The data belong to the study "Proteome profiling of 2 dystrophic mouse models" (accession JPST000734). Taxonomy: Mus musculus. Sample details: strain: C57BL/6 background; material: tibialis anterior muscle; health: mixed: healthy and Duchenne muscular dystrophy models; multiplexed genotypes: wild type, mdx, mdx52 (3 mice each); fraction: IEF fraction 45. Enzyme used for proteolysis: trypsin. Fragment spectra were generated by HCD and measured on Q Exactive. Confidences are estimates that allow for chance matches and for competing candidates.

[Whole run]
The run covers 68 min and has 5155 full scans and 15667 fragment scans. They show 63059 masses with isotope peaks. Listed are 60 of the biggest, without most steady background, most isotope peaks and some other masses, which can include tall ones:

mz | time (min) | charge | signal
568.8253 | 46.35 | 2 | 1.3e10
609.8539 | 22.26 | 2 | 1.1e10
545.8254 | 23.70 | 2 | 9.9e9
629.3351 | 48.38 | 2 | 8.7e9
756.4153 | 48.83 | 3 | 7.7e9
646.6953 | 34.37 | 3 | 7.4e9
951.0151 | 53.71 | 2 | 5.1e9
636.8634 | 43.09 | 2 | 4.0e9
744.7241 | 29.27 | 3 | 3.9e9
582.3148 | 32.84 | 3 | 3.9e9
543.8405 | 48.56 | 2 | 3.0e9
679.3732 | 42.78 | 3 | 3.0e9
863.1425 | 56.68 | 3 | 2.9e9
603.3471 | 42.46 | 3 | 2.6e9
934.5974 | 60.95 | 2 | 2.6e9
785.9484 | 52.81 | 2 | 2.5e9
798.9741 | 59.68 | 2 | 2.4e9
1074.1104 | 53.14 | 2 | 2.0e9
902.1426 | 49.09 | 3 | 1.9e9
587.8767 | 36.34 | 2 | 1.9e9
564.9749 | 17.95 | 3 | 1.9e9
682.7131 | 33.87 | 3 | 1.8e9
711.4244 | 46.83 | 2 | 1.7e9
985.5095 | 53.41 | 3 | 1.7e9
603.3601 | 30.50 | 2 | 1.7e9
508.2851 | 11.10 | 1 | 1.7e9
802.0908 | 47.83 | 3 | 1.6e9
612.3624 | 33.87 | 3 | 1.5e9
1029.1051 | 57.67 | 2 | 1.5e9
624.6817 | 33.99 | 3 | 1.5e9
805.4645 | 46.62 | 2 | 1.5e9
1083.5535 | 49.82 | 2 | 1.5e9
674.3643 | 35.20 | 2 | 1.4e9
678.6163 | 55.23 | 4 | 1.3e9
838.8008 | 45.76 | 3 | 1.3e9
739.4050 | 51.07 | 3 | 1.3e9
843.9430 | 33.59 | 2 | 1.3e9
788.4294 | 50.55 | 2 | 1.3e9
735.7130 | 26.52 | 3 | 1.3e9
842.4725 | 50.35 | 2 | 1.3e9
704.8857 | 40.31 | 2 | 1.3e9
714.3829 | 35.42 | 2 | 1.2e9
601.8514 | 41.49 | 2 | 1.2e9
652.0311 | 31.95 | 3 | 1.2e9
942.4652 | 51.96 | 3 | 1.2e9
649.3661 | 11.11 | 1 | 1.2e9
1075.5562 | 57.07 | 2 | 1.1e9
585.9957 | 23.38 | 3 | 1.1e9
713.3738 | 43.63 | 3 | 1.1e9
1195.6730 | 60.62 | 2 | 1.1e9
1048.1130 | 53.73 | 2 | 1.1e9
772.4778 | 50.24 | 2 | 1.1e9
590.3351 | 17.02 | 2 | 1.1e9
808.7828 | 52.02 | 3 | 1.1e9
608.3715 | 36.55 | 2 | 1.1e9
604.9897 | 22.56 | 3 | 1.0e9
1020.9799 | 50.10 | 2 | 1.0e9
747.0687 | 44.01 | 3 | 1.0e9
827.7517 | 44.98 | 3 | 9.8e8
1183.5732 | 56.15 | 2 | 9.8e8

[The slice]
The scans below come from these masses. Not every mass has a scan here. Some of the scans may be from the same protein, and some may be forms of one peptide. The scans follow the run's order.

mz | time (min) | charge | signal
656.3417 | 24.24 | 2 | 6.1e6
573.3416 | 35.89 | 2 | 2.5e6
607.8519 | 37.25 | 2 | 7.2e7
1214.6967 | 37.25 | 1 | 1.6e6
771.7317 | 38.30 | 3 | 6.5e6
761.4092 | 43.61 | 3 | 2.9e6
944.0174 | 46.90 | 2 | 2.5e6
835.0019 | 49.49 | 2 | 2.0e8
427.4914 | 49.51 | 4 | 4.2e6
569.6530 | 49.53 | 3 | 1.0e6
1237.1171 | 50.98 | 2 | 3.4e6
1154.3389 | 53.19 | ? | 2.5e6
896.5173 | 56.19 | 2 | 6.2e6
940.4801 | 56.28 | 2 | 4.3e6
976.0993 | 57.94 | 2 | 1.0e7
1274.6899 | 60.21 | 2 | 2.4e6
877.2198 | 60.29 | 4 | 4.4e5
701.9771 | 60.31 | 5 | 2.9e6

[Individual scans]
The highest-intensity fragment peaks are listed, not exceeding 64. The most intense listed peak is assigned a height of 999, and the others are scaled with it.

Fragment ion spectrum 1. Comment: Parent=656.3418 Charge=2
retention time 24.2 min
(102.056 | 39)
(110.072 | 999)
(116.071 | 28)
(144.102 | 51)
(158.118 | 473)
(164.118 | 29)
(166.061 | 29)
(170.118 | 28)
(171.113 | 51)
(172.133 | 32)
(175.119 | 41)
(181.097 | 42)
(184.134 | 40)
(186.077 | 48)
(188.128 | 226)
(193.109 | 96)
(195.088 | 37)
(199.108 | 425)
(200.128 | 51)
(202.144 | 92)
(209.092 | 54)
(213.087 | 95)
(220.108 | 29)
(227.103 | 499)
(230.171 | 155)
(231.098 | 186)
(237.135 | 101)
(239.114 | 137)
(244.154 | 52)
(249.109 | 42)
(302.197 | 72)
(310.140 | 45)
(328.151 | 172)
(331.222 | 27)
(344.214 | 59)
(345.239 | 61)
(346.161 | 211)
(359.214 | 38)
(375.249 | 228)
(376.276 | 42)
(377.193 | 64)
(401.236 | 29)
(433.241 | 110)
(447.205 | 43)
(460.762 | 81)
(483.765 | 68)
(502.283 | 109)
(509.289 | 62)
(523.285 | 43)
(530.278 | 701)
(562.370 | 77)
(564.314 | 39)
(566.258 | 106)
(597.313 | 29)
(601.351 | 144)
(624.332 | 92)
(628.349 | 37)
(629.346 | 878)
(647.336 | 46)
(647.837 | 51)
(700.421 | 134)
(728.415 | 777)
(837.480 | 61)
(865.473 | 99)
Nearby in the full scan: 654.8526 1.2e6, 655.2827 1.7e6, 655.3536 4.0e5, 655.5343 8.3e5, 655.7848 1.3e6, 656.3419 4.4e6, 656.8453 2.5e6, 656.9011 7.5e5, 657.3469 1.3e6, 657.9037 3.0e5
Proposed peptide: (+229.16)-NGEVVHTPET 99%
Peak labels: 249.109 is y2, 346.161 is y3, 447.205 is y4, 344.214 is b1, 401.236 is b2, 530.278 is b3, 629.346 is b4, 728.415 is b5, 865.473 is b6, 433.241 is b6²⁺, 483.765 is b7²⁺, 102.056 is y1-H2O, 231.098 is y2-H2O, 328.151 is y3-H2O, 566.258 is y5-H2O, 523.285 is b8-H2O²⁺, 502.283 is a3, 601.351 is a4, 700.421 is a5, 837.480 is a6, 647.336 is precursor-H2O²⁺, 171.113 is internal TP-CO, 181.097 is internal TP-H2O, 199.108 is internal TP, 209.092 is internal PE-H2O, 227.103 is internal PE, 237.135 is internal VH, 239.114 is internal HT, 110.072 is immonium H, 230.171 is tag ion, 647.837 is precursor-H2O²⁺+i

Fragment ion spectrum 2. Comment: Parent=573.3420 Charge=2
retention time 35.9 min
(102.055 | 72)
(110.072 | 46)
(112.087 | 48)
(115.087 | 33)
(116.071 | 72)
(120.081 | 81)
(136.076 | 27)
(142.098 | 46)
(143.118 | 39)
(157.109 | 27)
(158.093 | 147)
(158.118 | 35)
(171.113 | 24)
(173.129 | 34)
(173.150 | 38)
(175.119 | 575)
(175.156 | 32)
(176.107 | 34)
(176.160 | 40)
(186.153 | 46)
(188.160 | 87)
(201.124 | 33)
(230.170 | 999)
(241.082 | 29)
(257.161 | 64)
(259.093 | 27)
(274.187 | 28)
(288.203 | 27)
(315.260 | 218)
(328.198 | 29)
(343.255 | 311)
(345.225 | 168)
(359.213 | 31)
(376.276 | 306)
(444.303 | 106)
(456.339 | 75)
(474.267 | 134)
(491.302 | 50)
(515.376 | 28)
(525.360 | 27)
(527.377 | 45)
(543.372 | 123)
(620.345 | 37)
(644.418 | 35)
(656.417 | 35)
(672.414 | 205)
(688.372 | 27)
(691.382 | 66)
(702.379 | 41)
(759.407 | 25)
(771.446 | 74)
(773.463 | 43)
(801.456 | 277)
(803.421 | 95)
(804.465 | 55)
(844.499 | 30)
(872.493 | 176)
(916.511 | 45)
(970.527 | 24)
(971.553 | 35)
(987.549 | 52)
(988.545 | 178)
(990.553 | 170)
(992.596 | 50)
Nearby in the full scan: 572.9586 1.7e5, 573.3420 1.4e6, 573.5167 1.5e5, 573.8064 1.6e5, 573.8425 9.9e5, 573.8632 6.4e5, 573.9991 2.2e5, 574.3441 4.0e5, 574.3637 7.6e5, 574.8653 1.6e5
Proposed peptide: (+229.16)-LTVEEAVR 99%
Peak labels: 175.119 is y1, 274.187 is y2, 345.225 is y3, 474.267 is y4, 702.379 is y6, 803.421 is y7, 343.255 is b1, 444.303 is b2, 543.372 is b3, 672.414 is b4, 801.456 is b5, 872.493 is b6, 971.553 is b7, 157.109 is y1-H2O, 158.093 is y1-NH3, 257.161 is y2-NH3, 328.198 is y3-NH3, 525.360 is b3-H2O, 315.260 is a1, 515.376 is a3, 644.418 is a4, 773.463 is a5, 844.499 is a6, 143.118 is internal AV-CO, 171.113 is internal AV, 173.129 is internal TV-CO, 201.124 is internal TV, 241.082 is internal EE-H2O, 259.093 is internal EE, 102.055 is immonium E, 112.087 is immonium R-NH3, 230.170 is tag ion

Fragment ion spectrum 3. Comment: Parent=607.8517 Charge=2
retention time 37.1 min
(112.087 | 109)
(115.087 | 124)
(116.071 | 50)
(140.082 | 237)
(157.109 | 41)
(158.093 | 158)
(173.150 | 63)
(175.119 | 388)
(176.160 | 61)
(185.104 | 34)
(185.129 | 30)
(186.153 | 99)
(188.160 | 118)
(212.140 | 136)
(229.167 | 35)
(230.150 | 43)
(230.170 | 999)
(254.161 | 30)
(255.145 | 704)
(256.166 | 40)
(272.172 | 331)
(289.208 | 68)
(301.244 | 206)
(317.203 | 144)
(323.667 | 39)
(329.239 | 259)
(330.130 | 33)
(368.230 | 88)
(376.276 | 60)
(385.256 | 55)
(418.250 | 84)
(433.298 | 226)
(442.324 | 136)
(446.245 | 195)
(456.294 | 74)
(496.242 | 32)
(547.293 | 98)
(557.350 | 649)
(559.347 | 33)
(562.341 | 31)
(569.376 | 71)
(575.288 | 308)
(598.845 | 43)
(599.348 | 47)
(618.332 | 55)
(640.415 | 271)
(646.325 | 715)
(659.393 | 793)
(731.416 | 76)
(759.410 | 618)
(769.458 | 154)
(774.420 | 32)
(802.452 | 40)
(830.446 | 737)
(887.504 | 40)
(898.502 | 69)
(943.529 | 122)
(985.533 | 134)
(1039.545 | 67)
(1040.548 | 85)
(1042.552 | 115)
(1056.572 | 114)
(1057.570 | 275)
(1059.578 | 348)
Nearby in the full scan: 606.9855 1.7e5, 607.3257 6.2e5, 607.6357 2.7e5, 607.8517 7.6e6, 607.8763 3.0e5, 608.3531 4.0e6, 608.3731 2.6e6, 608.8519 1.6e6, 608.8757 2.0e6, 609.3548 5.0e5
Proposed peptide: (+229.16)-SEEALALPR 99%
Peak labels: 175.119 is y1, 272.172 is y2, 385.256 is y3, 456.294 is y4, 569.376 is y5, 640.415 is y6, 769.458 is y7, 898.502 is y8, 317.203 is b1, 446.245 is b2, 575.288 is b3, 646.325 is b4, 759.410 is b5, 830.446 is b6, 943.529 is b7, 157.109 is y1-H2O, 158.093 is y1-NH3, 254.161 is y2-H2O, 255.145 is y2-NH3, 368.230 is y3-NH3, 289.208 is a1, 418.250 is a2, 547.293 is a3, 618.332 is a4, 731.416 is a5, 802.452 is a6, 598.845 is precursor-H2O²⁺, 185.129 is internal AL, 256.166 is internal ALA, 330.130 is internal EEA, 112.087 is immonium R-NH3, 230.170 is tag ion, 599.348 is precursor-H2O²⁺+i
Likely also present: (+229.16)-VLDPEGK(+229.16), charge 2, m/z 608.37; its peaks: 376.276 is y1, 433.298 is y2, 442.324 is b2, 557.350 is b3, 562.341 is y3, 659.393 is y4, 774.420 is y5, 887.504 is y6

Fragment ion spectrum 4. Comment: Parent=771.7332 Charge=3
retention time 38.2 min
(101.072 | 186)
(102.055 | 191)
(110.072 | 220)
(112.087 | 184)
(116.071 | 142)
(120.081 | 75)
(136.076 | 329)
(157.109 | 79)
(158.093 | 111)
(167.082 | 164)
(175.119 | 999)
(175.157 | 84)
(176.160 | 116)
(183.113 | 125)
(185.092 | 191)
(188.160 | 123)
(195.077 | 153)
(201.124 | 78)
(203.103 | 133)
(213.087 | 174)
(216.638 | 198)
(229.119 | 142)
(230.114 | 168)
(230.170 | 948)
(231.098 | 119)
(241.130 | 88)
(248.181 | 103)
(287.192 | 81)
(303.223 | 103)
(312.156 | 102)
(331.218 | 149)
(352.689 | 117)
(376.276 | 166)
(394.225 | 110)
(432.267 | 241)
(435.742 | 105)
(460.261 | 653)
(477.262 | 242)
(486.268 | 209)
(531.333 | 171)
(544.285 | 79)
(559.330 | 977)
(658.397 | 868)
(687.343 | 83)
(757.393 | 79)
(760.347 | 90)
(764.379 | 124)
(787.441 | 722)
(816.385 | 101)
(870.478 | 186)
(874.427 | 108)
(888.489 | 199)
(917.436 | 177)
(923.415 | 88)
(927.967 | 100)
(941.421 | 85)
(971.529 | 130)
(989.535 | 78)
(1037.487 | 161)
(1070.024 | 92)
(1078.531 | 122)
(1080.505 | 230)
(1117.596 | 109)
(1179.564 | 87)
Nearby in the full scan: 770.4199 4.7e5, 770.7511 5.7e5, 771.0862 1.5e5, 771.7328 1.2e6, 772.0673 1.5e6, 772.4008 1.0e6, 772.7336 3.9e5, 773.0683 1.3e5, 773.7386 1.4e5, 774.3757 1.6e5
Proposed peptide: (+229.16)-TEVVETTQVYTEE(+14.02)ETRR 75%; (+229.16)-TEVVETTQVYTEEE(+14.02)TRR 10%
Peak labels, taking the likeliest candidate: 175.119 is y1, 432.267 is y3, 216.638 is y3²⁺, 352.689 is y5²⁺, 331.218 is b1, 460.261 is b2, 559.330 is b3, 658.397 is b4, 787.441 is b5, 888.489 is b6, 989.535 is b7, 1117.596 is b8, 157.109 is y1-H2O, 158.093 is y1-NH3, 544.285 is y4-NH3, 687.343 is y5-NH3, 816.385 is y6-NH3, 917.436 is y7-NH3, 1080.505 is y8-NH3, 1179.564 is y9-NH3, 870.478 is b6-H2O, 971.529 is b7-H2O, 303.223 is a1, 531.333 is a3, 185.092 is internal TT-H2O, 201.124 is internal EV-CO, 203.103 is internal TT, 213.087 is internal ET-H2O, 229.119 is internal EV, 230.114 is internal TQ, 231.098 is internal ET, 101.072 is immonium Q, 102.055 is immonium E, 112.087 is immonium R-NH3, 136.076 is immonium Y, 230.170 is tag ion

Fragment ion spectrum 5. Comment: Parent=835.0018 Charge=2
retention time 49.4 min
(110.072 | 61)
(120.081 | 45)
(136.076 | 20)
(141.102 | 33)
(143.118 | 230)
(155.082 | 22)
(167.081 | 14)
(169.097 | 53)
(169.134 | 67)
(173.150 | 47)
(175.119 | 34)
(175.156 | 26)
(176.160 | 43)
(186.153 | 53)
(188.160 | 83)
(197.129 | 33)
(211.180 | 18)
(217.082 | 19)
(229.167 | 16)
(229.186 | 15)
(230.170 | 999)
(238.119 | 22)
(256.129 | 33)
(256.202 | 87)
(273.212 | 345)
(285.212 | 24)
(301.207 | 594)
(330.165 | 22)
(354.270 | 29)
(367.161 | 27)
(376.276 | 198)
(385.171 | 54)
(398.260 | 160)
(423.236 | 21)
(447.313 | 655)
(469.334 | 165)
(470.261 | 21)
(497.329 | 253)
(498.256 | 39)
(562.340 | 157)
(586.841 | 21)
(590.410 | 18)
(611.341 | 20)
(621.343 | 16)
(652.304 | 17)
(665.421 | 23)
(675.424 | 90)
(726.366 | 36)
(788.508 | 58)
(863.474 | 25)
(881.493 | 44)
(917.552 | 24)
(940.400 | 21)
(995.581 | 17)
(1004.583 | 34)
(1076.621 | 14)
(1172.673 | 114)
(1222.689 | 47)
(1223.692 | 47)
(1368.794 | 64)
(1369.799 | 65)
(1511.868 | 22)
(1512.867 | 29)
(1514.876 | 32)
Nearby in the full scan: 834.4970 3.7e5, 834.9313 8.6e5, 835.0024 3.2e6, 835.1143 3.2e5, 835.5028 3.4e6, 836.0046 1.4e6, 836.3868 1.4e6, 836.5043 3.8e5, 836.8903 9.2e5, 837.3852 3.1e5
Proposed peptide: (+229.16)-APVPASELLDAK(+229.16) 99%
Peak labels: 376.276 is y1, 447.313 is y2, 562.340 is y3, 675.424 is y4, 788.508 is y5, 917.552 is y6, 1004.583 is y7, 1172.673 is y9, 586.841 is y9²⁺, 1368.794 is y11, 301.207 is b1, 398.260 is b2, 497.329 is b3, 665.421 is b5, 881.493 is b7, 1222.689 is b10, 273.212 is a1, 469.334 is a3, 141.102 is internal PA-CO, 169.097 is internal PA, 169.134 is internal PV-CO, 197.129 is internal PV, 217.082 is internal SE, 238.119 is internal PAS-H2O, 256.129 is internal PAS, 330.165 is internal SEL, 385.171 is internal PASE, 498.256 is internal PASEL, 611.341 is internal PASELL, 230.170 is tag ion, 1223.692 is b10+i, 1369.799 is y11+i

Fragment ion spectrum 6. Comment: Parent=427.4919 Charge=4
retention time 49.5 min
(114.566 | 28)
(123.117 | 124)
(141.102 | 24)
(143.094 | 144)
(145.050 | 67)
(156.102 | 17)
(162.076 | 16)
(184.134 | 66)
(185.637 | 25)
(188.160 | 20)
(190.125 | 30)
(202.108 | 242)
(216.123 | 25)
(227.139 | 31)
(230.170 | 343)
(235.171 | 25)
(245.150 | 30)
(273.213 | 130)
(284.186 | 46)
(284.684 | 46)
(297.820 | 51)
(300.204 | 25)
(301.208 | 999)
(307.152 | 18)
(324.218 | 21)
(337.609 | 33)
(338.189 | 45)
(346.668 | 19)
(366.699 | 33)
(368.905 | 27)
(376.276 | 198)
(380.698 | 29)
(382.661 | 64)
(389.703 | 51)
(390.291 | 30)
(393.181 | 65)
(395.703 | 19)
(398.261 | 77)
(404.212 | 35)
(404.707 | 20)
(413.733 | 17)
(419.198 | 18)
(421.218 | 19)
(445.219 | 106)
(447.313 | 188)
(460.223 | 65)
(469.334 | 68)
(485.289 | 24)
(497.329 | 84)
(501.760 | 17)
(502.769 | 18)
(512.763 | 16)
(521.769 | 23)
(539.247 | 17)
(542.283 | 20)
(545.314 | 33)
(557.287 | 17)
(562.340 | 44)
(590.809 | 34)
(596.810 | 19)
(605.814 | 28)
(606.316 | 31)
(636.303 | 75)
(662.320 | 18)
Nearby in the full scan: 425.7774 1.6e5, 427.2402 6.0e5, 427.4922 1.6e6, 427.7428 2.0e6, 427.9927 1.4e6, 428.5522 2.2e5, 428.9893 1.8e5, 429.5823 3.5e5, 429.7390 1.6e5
Compared with scan 5, this peptide measures about 37.95 Da heavier. The peaks in common include that scan's b1, b2, b3, y1, y2 and y3. Shifted by that mass, divided by the ion's charge: that scan's y9²⁺ to 605.814.
Proposed peptide: (+229.16)-APVPASELLDAK(+229.16) plus a calcium ion in place of two protons (+37.947 Da), site not determined 90%
Peak labels: 376.276 is y1, 447.313 is y2, 562.340 is y3, 521.769 is y7²⁺, 557.287 is y8²⁺, 605.814 is y9²⁺, 301.208 is b1, 398.261 is b2, 497.329 is b3, 545.314 is y3-NH3, 512.763 is y7-H2O²⁺, 596.810 is y9-H2O²⁺, 273.213 is a1, 469.334 is a3, 230.170 is tag ion, 606.316 is y9²⁺+i

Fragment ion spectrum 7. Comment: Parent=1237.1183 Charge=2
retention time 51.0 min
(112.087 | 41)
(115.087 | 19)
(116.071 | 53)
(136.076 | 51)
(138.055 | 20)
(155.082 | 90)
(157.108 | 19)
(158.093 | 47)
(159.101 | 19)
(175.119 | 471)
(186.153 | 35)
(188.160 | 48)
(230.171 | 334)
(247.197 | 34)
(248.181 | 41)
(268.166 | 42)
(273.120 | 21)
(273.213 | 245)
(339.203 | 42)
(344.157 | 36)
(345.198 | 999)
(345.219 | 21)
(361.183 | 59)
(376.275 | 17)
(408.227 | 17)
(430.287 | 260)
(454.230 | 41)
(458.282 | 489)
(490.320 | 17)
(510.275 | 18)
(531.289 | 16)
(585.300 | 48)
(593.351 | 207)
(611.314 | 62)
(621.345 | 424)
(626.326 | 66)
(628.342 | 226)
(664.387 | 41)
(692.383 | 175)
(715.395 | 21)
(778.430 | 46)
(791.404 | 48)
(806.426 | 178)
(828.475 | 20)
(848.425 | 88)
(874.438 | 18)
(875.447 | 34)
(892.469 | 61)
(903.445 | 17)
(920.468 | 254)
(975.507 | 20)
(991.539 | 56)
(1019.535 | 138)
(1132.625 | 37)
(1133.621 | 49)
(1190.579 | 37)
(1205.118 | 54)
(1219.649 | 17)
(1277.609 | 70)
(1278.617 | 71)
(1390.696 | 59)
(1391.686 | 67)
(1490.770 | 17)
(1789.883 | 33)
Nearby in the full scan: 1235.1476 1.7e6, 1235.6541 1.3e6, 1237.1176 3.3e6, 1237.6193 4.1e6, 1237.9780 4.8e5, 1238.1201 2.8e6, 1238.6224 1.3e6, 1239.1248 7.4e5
Proposed peptide: (+229.16)-DLYANNVLSGGTTM(+15.99)YPGIADR 99%
Peak labels: 175.119 is y1, 361.183 is y3, 531.289 is y5, 628.342 is y6, 791.404 is y7, 345.198 is b1, 458.282 is b2, 621.345 is b3, 692.383 is b4, 806.426 is b5, 920.468 is b6, 1019.535 is b7, 1132.625 is b8, 1219.649 is b9, 157.108 is y1-H2O, 158.093 is y1-NH3, 273.120 is y2-NH3, 344.157 is y3-NH3, 611.314 is y6-NH3, 874.438 is y8-CH4SO, 1190.579 is y12-CH4SO, 1277.609 is y13-CH4SO, 1390.696 is y14-CH4SO, 903.445 is b6-NH3, 430.287 is a2, 593.351 is a3, 664.387 is a4, 778.430 is a5, 892.469 is a6, 991.539 is a7, 1205.118 is precursor-CH4SO²⁺, 155.082 is internal PG, 268.166 is internal PGI, 339.203 is internal PGIA, 454.230 is internal PGIAD, 112.087 is immonium R-NH3, 136.076 is immonium Y, 230.171 is tag ion, 1133.621 is b8+i, 1278.617 is y13-CH4SO+i

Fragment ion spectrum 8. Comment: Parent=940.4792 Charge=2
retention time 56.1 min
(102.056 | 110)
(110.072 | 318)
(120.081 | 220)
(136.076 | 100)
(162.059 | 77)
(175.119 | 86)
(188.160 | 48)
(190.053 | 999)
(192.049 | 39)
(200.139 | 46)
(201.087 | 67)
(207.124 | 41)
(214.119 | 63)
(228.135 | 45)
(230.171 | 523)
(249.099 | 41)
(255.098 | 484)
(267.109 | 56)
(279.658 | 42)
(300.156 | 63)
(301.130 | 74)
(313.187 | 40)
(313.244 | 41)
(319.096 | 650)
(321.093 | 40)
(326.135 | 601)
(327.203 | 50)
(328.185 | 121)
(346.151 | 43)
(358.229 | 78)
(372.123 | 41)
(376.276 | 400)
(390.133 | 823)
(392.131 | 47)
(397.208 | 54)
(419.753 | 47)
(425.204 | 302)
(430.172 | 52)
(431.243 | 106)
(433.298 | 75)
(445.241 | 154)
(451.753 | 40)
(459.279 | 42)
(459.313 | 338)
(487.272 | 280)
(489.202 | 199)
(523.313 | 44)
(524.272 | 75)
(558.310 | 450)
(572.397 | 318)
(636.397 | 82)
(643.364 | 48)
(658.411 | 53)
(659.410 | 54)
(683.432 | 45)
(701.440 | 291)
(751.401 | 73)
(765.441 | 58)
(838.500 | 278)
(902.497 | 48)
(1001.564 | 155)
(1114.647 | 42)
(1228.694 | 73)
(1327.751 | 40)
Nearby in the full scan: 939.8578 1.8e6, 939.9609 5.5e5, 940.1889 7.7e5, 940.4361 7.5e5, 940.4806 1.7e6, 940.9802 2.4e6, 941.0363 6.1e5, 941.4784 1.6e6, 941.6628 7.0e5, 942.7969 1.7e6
Proposed peptide: (+42.01)-M(+15.99)EAVVNLYHELM(+15.99)K(+229.16) 99%
Peak labels: 376.276 is y1, 523.313 is y2, 636.397 is y3, 765.441 is y4, 902.497 is y5, 190.053 is b1, 319.096 is b2, 390.133 is b3, 489.202 is b4, 459.313 is y2-CH4SO, 572.397 is y3-CH4SO, 701.440 is y4-CH4SO, 838.500 is y5-CH4SO, 1001.564 is y6-CH4SO, 1114.647 is y7-CH4SO, 1228.694 is y8-CH4SO, 1327.751 is y9-CH4SO, 255.098 is b2-CH4SO, 326.135 is b3-CH4SO, 372.123 is b3-H2O, 425.204 is b4-CH4SO, 524.272 is b5-CH4SO, 751.401 is b7-CH4SO, 162.059 is a1, 300.156 is internal EAV, 313.187 is internal VVN, 327.203 is internal VNL, 430.172 is internal YHE, 102.056 is immonium E, 110.072 is immonium H, 136.076 is immonium Y, 230.171 is tag ion

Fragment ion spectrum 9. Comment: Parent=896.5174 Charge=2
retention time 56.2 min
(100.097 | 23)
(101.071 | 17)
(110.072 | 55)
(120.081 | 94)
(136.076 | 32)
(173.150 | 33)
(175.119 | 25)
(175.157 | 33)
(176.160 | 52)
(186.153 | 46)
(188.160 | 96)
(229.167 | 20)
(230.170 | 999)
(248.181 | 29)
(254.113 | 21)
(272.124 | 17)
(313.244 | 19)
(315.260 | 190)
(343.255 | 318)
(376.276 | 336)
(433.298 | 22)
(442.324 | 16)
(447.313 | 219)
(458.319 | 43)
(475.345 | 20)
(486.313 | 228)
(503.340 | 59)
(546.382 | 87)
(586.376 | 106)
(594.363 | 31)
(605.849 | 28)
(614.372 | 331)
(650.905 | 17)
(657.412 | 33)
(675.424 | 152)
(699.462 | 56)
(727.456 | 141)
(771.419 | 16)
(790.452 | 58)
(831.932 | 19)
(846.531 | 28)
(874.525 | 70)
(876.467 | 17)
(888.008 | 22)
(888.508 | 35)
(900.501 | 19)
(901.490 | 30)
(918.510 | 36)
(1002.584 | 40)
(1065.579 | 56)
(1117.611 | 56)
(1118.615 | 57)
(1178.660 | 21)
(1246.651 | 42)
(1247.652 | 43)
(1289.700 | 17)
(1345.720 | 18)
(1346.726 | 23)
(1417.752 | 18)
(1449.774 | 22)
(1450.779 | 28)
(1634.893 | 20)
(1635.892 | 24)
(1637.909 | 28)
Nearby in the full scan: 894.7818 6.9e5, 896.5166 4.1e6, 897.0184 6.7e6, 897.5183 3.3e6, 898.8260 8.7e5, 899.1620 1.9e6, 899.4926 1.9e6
Proposed peptide: (+229.16)-LE(+14.02)QLFQDEVAK(+229.16) 90%
Peak labels: 376.276 is y1, 447.313 is y2, 546.382 is y3, 675.424 is y4, 790.452 is y5, 918.510 is y6, 1065.579 is y7, 1178.660 is y8, 1449.774 is y10, 343.255 is b1, 486.313 is b2, 614.372 is b3, 727.456 is b4, 874.525 is b5, 1002.584 is b6, 1117.611 is b7, 1246.651 is b8, 1345.720 is b9, 657.412 is y4-H2O, 900.501 is y6-H2O, 901.490 is y6-NH3, 1289.700 is y9-NH3, 315.260 is a1, 458.319 is a2, 586.376 is a3, 699.462 is a4, 846.531 is a5, 888.008 is precursor-NH3²⁺, 254.113 is internal E(+14.02)Q-H2O, 272.124 is internal E(+14.02)Q, 101.071 is immonium Q, 120.081 is immonium F, 230.170 is tag ion, 888.508 is precursor-NH3²⁺+i, 1118.615 is b7+i, 1247.652 is b8+i, 1346.726 is b9+i, 1450.779 is y10+i

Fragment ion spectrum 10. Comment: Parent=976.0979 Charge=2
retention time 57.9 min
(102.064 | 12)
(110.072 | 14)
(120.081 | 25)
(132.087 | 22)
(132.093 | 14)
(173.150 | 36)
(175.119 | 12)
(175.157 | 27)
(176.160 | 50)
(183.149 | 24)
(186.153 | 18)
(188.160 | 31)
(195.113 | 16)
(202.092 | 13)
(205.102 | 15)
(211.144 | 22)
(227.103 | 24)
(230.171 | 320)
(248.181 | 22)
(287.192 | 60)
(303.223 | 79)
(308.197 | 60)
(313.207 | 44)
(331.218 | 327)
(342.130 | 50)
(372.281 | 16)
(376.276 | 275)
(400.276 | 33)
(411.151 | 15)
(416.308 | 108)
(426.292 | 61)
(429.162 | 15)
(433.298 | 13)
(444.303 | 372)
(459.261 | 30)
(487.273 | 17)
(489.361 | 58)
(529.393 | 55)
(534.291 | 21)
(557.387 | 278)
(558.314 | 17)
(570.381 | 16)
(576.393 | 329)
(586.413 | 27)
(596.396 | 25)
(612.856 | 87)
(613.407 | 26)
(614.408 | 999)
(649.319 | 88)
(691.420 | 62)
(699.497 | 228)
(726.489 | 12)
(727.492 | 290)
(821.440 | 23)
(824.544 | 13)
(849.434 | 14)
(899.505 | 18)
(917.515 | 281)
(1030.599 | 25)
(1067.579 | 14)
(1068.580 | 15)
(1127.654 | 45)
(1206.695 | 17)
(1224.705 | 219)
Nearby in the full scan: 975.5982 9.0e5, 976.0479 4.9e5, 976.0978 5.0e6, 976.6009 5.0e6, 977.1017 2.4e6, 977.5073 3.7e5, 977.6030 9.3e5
Proposed peptide: (+229.16)-TLLGLPPLPEDSIK(+229.16) 99%
Peak labels: 376.276 is y1, 489.361 is y2, 576.393 is y3, 691.420 is y4, 917.515 is y6, 1030.599 is y7, 1127.654 is y8, 1224.705 is y9, 612.856 is y9²⁺, 331.218 is b1, 444.303 is b2, 557.387 is b3, 614.408 is b4, 727.492 is b5, 824.544 is b6, 899.505 is y6-H2O, 1206.695 is y9-H2O, 426.292 is b2-H2O, 596.396 is b4-H2O, 303.223 is a1, 416.308 is a2, 529.393 is a3, 586.413 is a4, 699.497 is a5, 183.149 is internal LP-CO, 195.113 is internal PP, 211.144 is internal LP, 227.103 is internal PE, 308.197 is internal LPP, 342.130 is internal PED, 429.162 is internal PEDS, 534.291 is internal PPLPE, 649.319 is internal PPLPED, 230.171 is tag ion

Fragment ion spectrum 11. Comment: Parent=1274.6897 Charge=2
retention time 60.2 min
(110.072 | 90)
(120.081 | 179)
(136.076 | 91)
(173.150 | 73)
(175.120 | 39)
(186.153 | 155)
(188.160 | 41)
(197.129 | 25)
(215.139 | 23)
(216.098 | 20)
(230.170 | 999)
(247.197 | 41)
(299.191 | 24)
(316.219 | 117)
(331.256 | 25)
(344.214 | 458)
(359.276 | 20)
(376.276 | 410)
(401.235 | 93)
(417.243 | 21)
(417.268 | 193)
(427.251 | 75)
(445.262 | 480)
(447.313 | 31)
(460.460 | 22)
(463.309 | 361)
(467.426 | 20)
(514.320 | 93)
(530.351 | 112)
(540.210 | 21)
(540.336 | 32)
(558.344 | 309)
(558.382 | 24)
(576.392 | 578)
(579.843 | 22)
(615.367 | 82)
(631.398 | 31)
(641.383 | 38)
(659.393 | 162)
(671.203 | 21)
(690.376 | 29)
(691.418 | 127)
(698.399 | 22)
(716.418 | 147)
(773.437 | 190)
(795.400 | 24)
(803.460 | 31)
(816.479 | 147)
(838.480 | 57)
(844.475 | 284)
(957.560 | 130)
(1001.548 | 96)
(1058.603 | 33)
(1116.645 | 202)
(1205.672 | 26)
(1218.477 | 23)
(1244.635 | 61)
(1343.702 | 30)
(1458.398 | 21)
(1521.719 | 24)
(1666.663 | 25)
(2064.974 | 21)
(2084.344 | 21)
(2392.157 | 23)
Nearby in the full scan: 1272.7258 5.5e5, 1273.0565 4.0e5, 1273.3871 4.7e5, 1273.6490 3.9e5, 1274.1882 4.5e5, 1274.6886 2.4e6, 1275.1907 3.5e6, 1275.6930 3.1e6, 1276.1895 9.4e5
Proposed peptide: (+229.16)-NTLTGGALTFVNEYFDLSK(+229.16) 99%
Peak labels: 376.276 is y1, 463.309 is y2, 576.392 is y3, 691.418 is y4, 838.480 is y5, 1001.548 is y6, 1244.635 is y8, 1343.702 is y9, 344.214 is b1, 445.262 is b2, 558.344 is b3, 659.393 is b4, 716.418 is b5, 773.437 is b6, 844.475 is b7, 957.560 is b8, 1058.603 is b9, 1205.672 is b10, 558.382 is y3-H2O, 427.251 is b2-H2O, 540.336 is b3-H2O, 641.383 is b4-H2O, 698.399 is b5-H2O, 316.219 is a1, 417.268 is a2, 530.351 is a3, 631.398 is a4, 816.479 is a7, 197.129 is internal TL-H2O, 215.139 is internal TL, 216.098 is internal TGG, 120.081 is immonium F, 136.076 is immonium Y, 230.170 is tag ion

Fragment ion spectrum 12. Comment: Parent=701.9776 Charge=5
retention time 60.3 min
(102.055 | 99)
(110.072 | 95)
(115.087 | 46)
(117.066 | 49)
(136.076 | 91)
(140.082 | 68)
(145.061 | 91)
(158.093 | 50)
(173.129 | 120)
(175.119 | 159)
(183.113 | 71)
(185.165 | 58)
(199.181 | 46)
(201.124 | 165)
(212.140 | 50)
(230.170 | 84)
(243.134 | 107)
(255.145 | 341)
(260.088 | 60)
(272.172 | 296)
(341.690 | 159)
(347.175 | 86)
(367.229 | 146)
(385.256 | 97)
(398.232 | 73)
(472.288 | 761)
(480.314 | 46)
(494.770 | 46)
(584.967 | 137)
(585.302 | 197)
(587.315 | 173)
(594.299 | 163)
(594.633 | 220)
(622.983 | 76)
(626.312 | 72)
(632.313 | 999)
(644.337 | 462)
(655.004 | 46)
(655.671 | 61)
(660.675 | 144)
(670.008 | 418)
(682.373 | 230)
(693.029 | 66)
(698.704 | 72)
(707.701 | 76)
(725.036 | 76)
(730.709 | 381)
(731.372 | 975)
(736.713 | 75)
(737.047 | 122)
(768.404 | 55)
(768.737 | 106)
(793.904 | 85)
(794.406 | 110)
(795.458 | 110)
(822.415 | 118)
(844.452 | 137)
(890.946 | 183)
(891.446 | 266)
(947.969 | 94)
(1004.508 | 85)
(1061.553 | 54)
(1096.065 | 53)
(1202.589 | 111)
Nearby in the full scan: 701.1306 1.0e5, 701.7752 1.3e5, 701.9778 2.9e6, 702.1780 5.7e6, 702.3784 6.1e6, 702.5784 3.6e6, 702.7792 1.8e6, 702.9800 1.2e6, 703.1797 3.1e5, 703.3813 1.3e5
Proposed peptide: (+229.16)-HISDLYEDLRDGHNLISLLEVLSGDSLPR 99%
Peak labels: 175.119 is y1, 272.172 is y2, 385.256 is y3, 472.288 is y4, 587.315 is y5, 644.337 is y6, 731.372 is y7, 844.452 is y8, 367.229 is b1, 480.314 is b2, 682.373 is b4, 341.690 is b4²⁺, 795.458 is b5, 398.232 is b5²⁺, 1202.589 is b8, 793.904 is b11²⁺, 822.415 is b12²⁺, 890.946 is b13²⁺, 594.299 is b13³⁺, 947.969 is b14²⁺, 632.313 is b14³⁺, 1004.508 is b15²⁺, 670.008 is b15³⁺, 707.701 is b16³⁺, 736.713 is b17³⁺, 158.093 is y1-NH3, 255.145 is y2-NH3, 117.066 is internal SG-CO, 145.061 is internal SG, 173.129 is internal IS-CO, 183.113 is internal IS-H2O, 201.124 is internal IS, 243.134 is internal LE, 260.088 is internal SGD, 102.055 is immonium E, 110.072 is immonium H, 136.076 is immonium Y, 230.170 is tag ion, 594.633 is b13³⁺+i, 737.047 is b17³⁺+i, 794.406 is b11²⁺+i, 891.446 is b13²⁺+i

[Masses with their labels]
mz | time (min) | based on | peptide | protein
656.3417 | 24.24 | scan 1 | (+229.16)-NGEVVHTPET | Slc16a3
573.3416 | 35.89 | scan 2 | (+229.16)-LTVEEAVR | Plec (or a close relative)
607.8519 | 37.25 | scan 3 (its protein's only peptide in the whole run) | (+229.16)-SEEALALPR | Ephx2 (rests on one peptide)
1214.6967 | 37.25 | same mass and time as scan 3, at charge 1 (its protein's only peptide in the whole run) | (+229.16)-SEEALALPR | Ephx2 (rests on one peptide)
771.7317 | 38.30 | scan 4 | (+229.16)-TEVVETTQVYTEE(+14.02)ETRR (site uncertain) | Plec
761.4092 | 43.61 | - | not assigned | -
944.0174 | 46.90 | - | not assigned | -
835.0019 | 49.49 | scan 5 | (+229.16)-APVPASELLDAK(+229.16) | Plec
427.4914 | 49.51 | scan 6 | (+229.16)-APVPASELLDAK(+229.16) + a calcium ion in place of two protons (+37.947 Da) (site open) | Plec
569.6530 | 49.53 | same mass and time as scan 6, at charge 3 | (+229.16)-APVPASELLDAK(+229.16) with a calcium ion in place of two protons (+37.947 Da) (unlocalised) | Plec
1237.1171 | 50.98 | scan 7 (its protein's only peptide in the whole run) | (+229.16)-DLYANNVLSGGTTM(+15.99)YPGIADR | Acta2 (or a close relative) (rests on one peptide)
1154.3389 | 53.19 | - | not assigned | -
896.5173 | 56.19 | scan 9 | (+229.16)-LE(+14.02)QLFQDEVAK(+229.16) | Plec
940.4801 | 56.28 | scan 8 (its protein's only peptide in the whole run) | (+42.01)-M(+15.99)EAVVNLYHELM(+15.99)K(+229.16) | Elovl1 (rests on one peptide)
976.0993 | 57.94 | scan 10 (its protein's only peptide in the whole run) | (+229.16)-TLLGLPPLPEDSIK(+229.16) | Strip1 (rests on one peptide)
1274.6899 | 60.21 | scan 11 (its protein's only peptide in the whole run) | (+229.16)-NTLTGGALTFVNEYFDLSK(+229.16) | Col6a5 (rests on one peptide)
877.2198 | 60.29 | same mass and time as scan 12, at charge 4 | (+229.16)-HISDLYEDLRDGHNLISLLEVLSGDSLPR | Plec
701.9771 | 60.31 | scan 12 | (+229.16)-HISDLYEDLRDGHNLISLLEVLSGDSLPR | Plec

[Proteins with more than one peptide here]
- Scans 2, 4, 5, 6, 9 and 12: 5 peptides of Plectin (Plec, Q9QXS1). These scans cover residues 210-238, 2661-2671, 3454-3465, 3693-3709 and 4129-4136 of its 4691 residues. 1 of the peptides could also come from a close relative.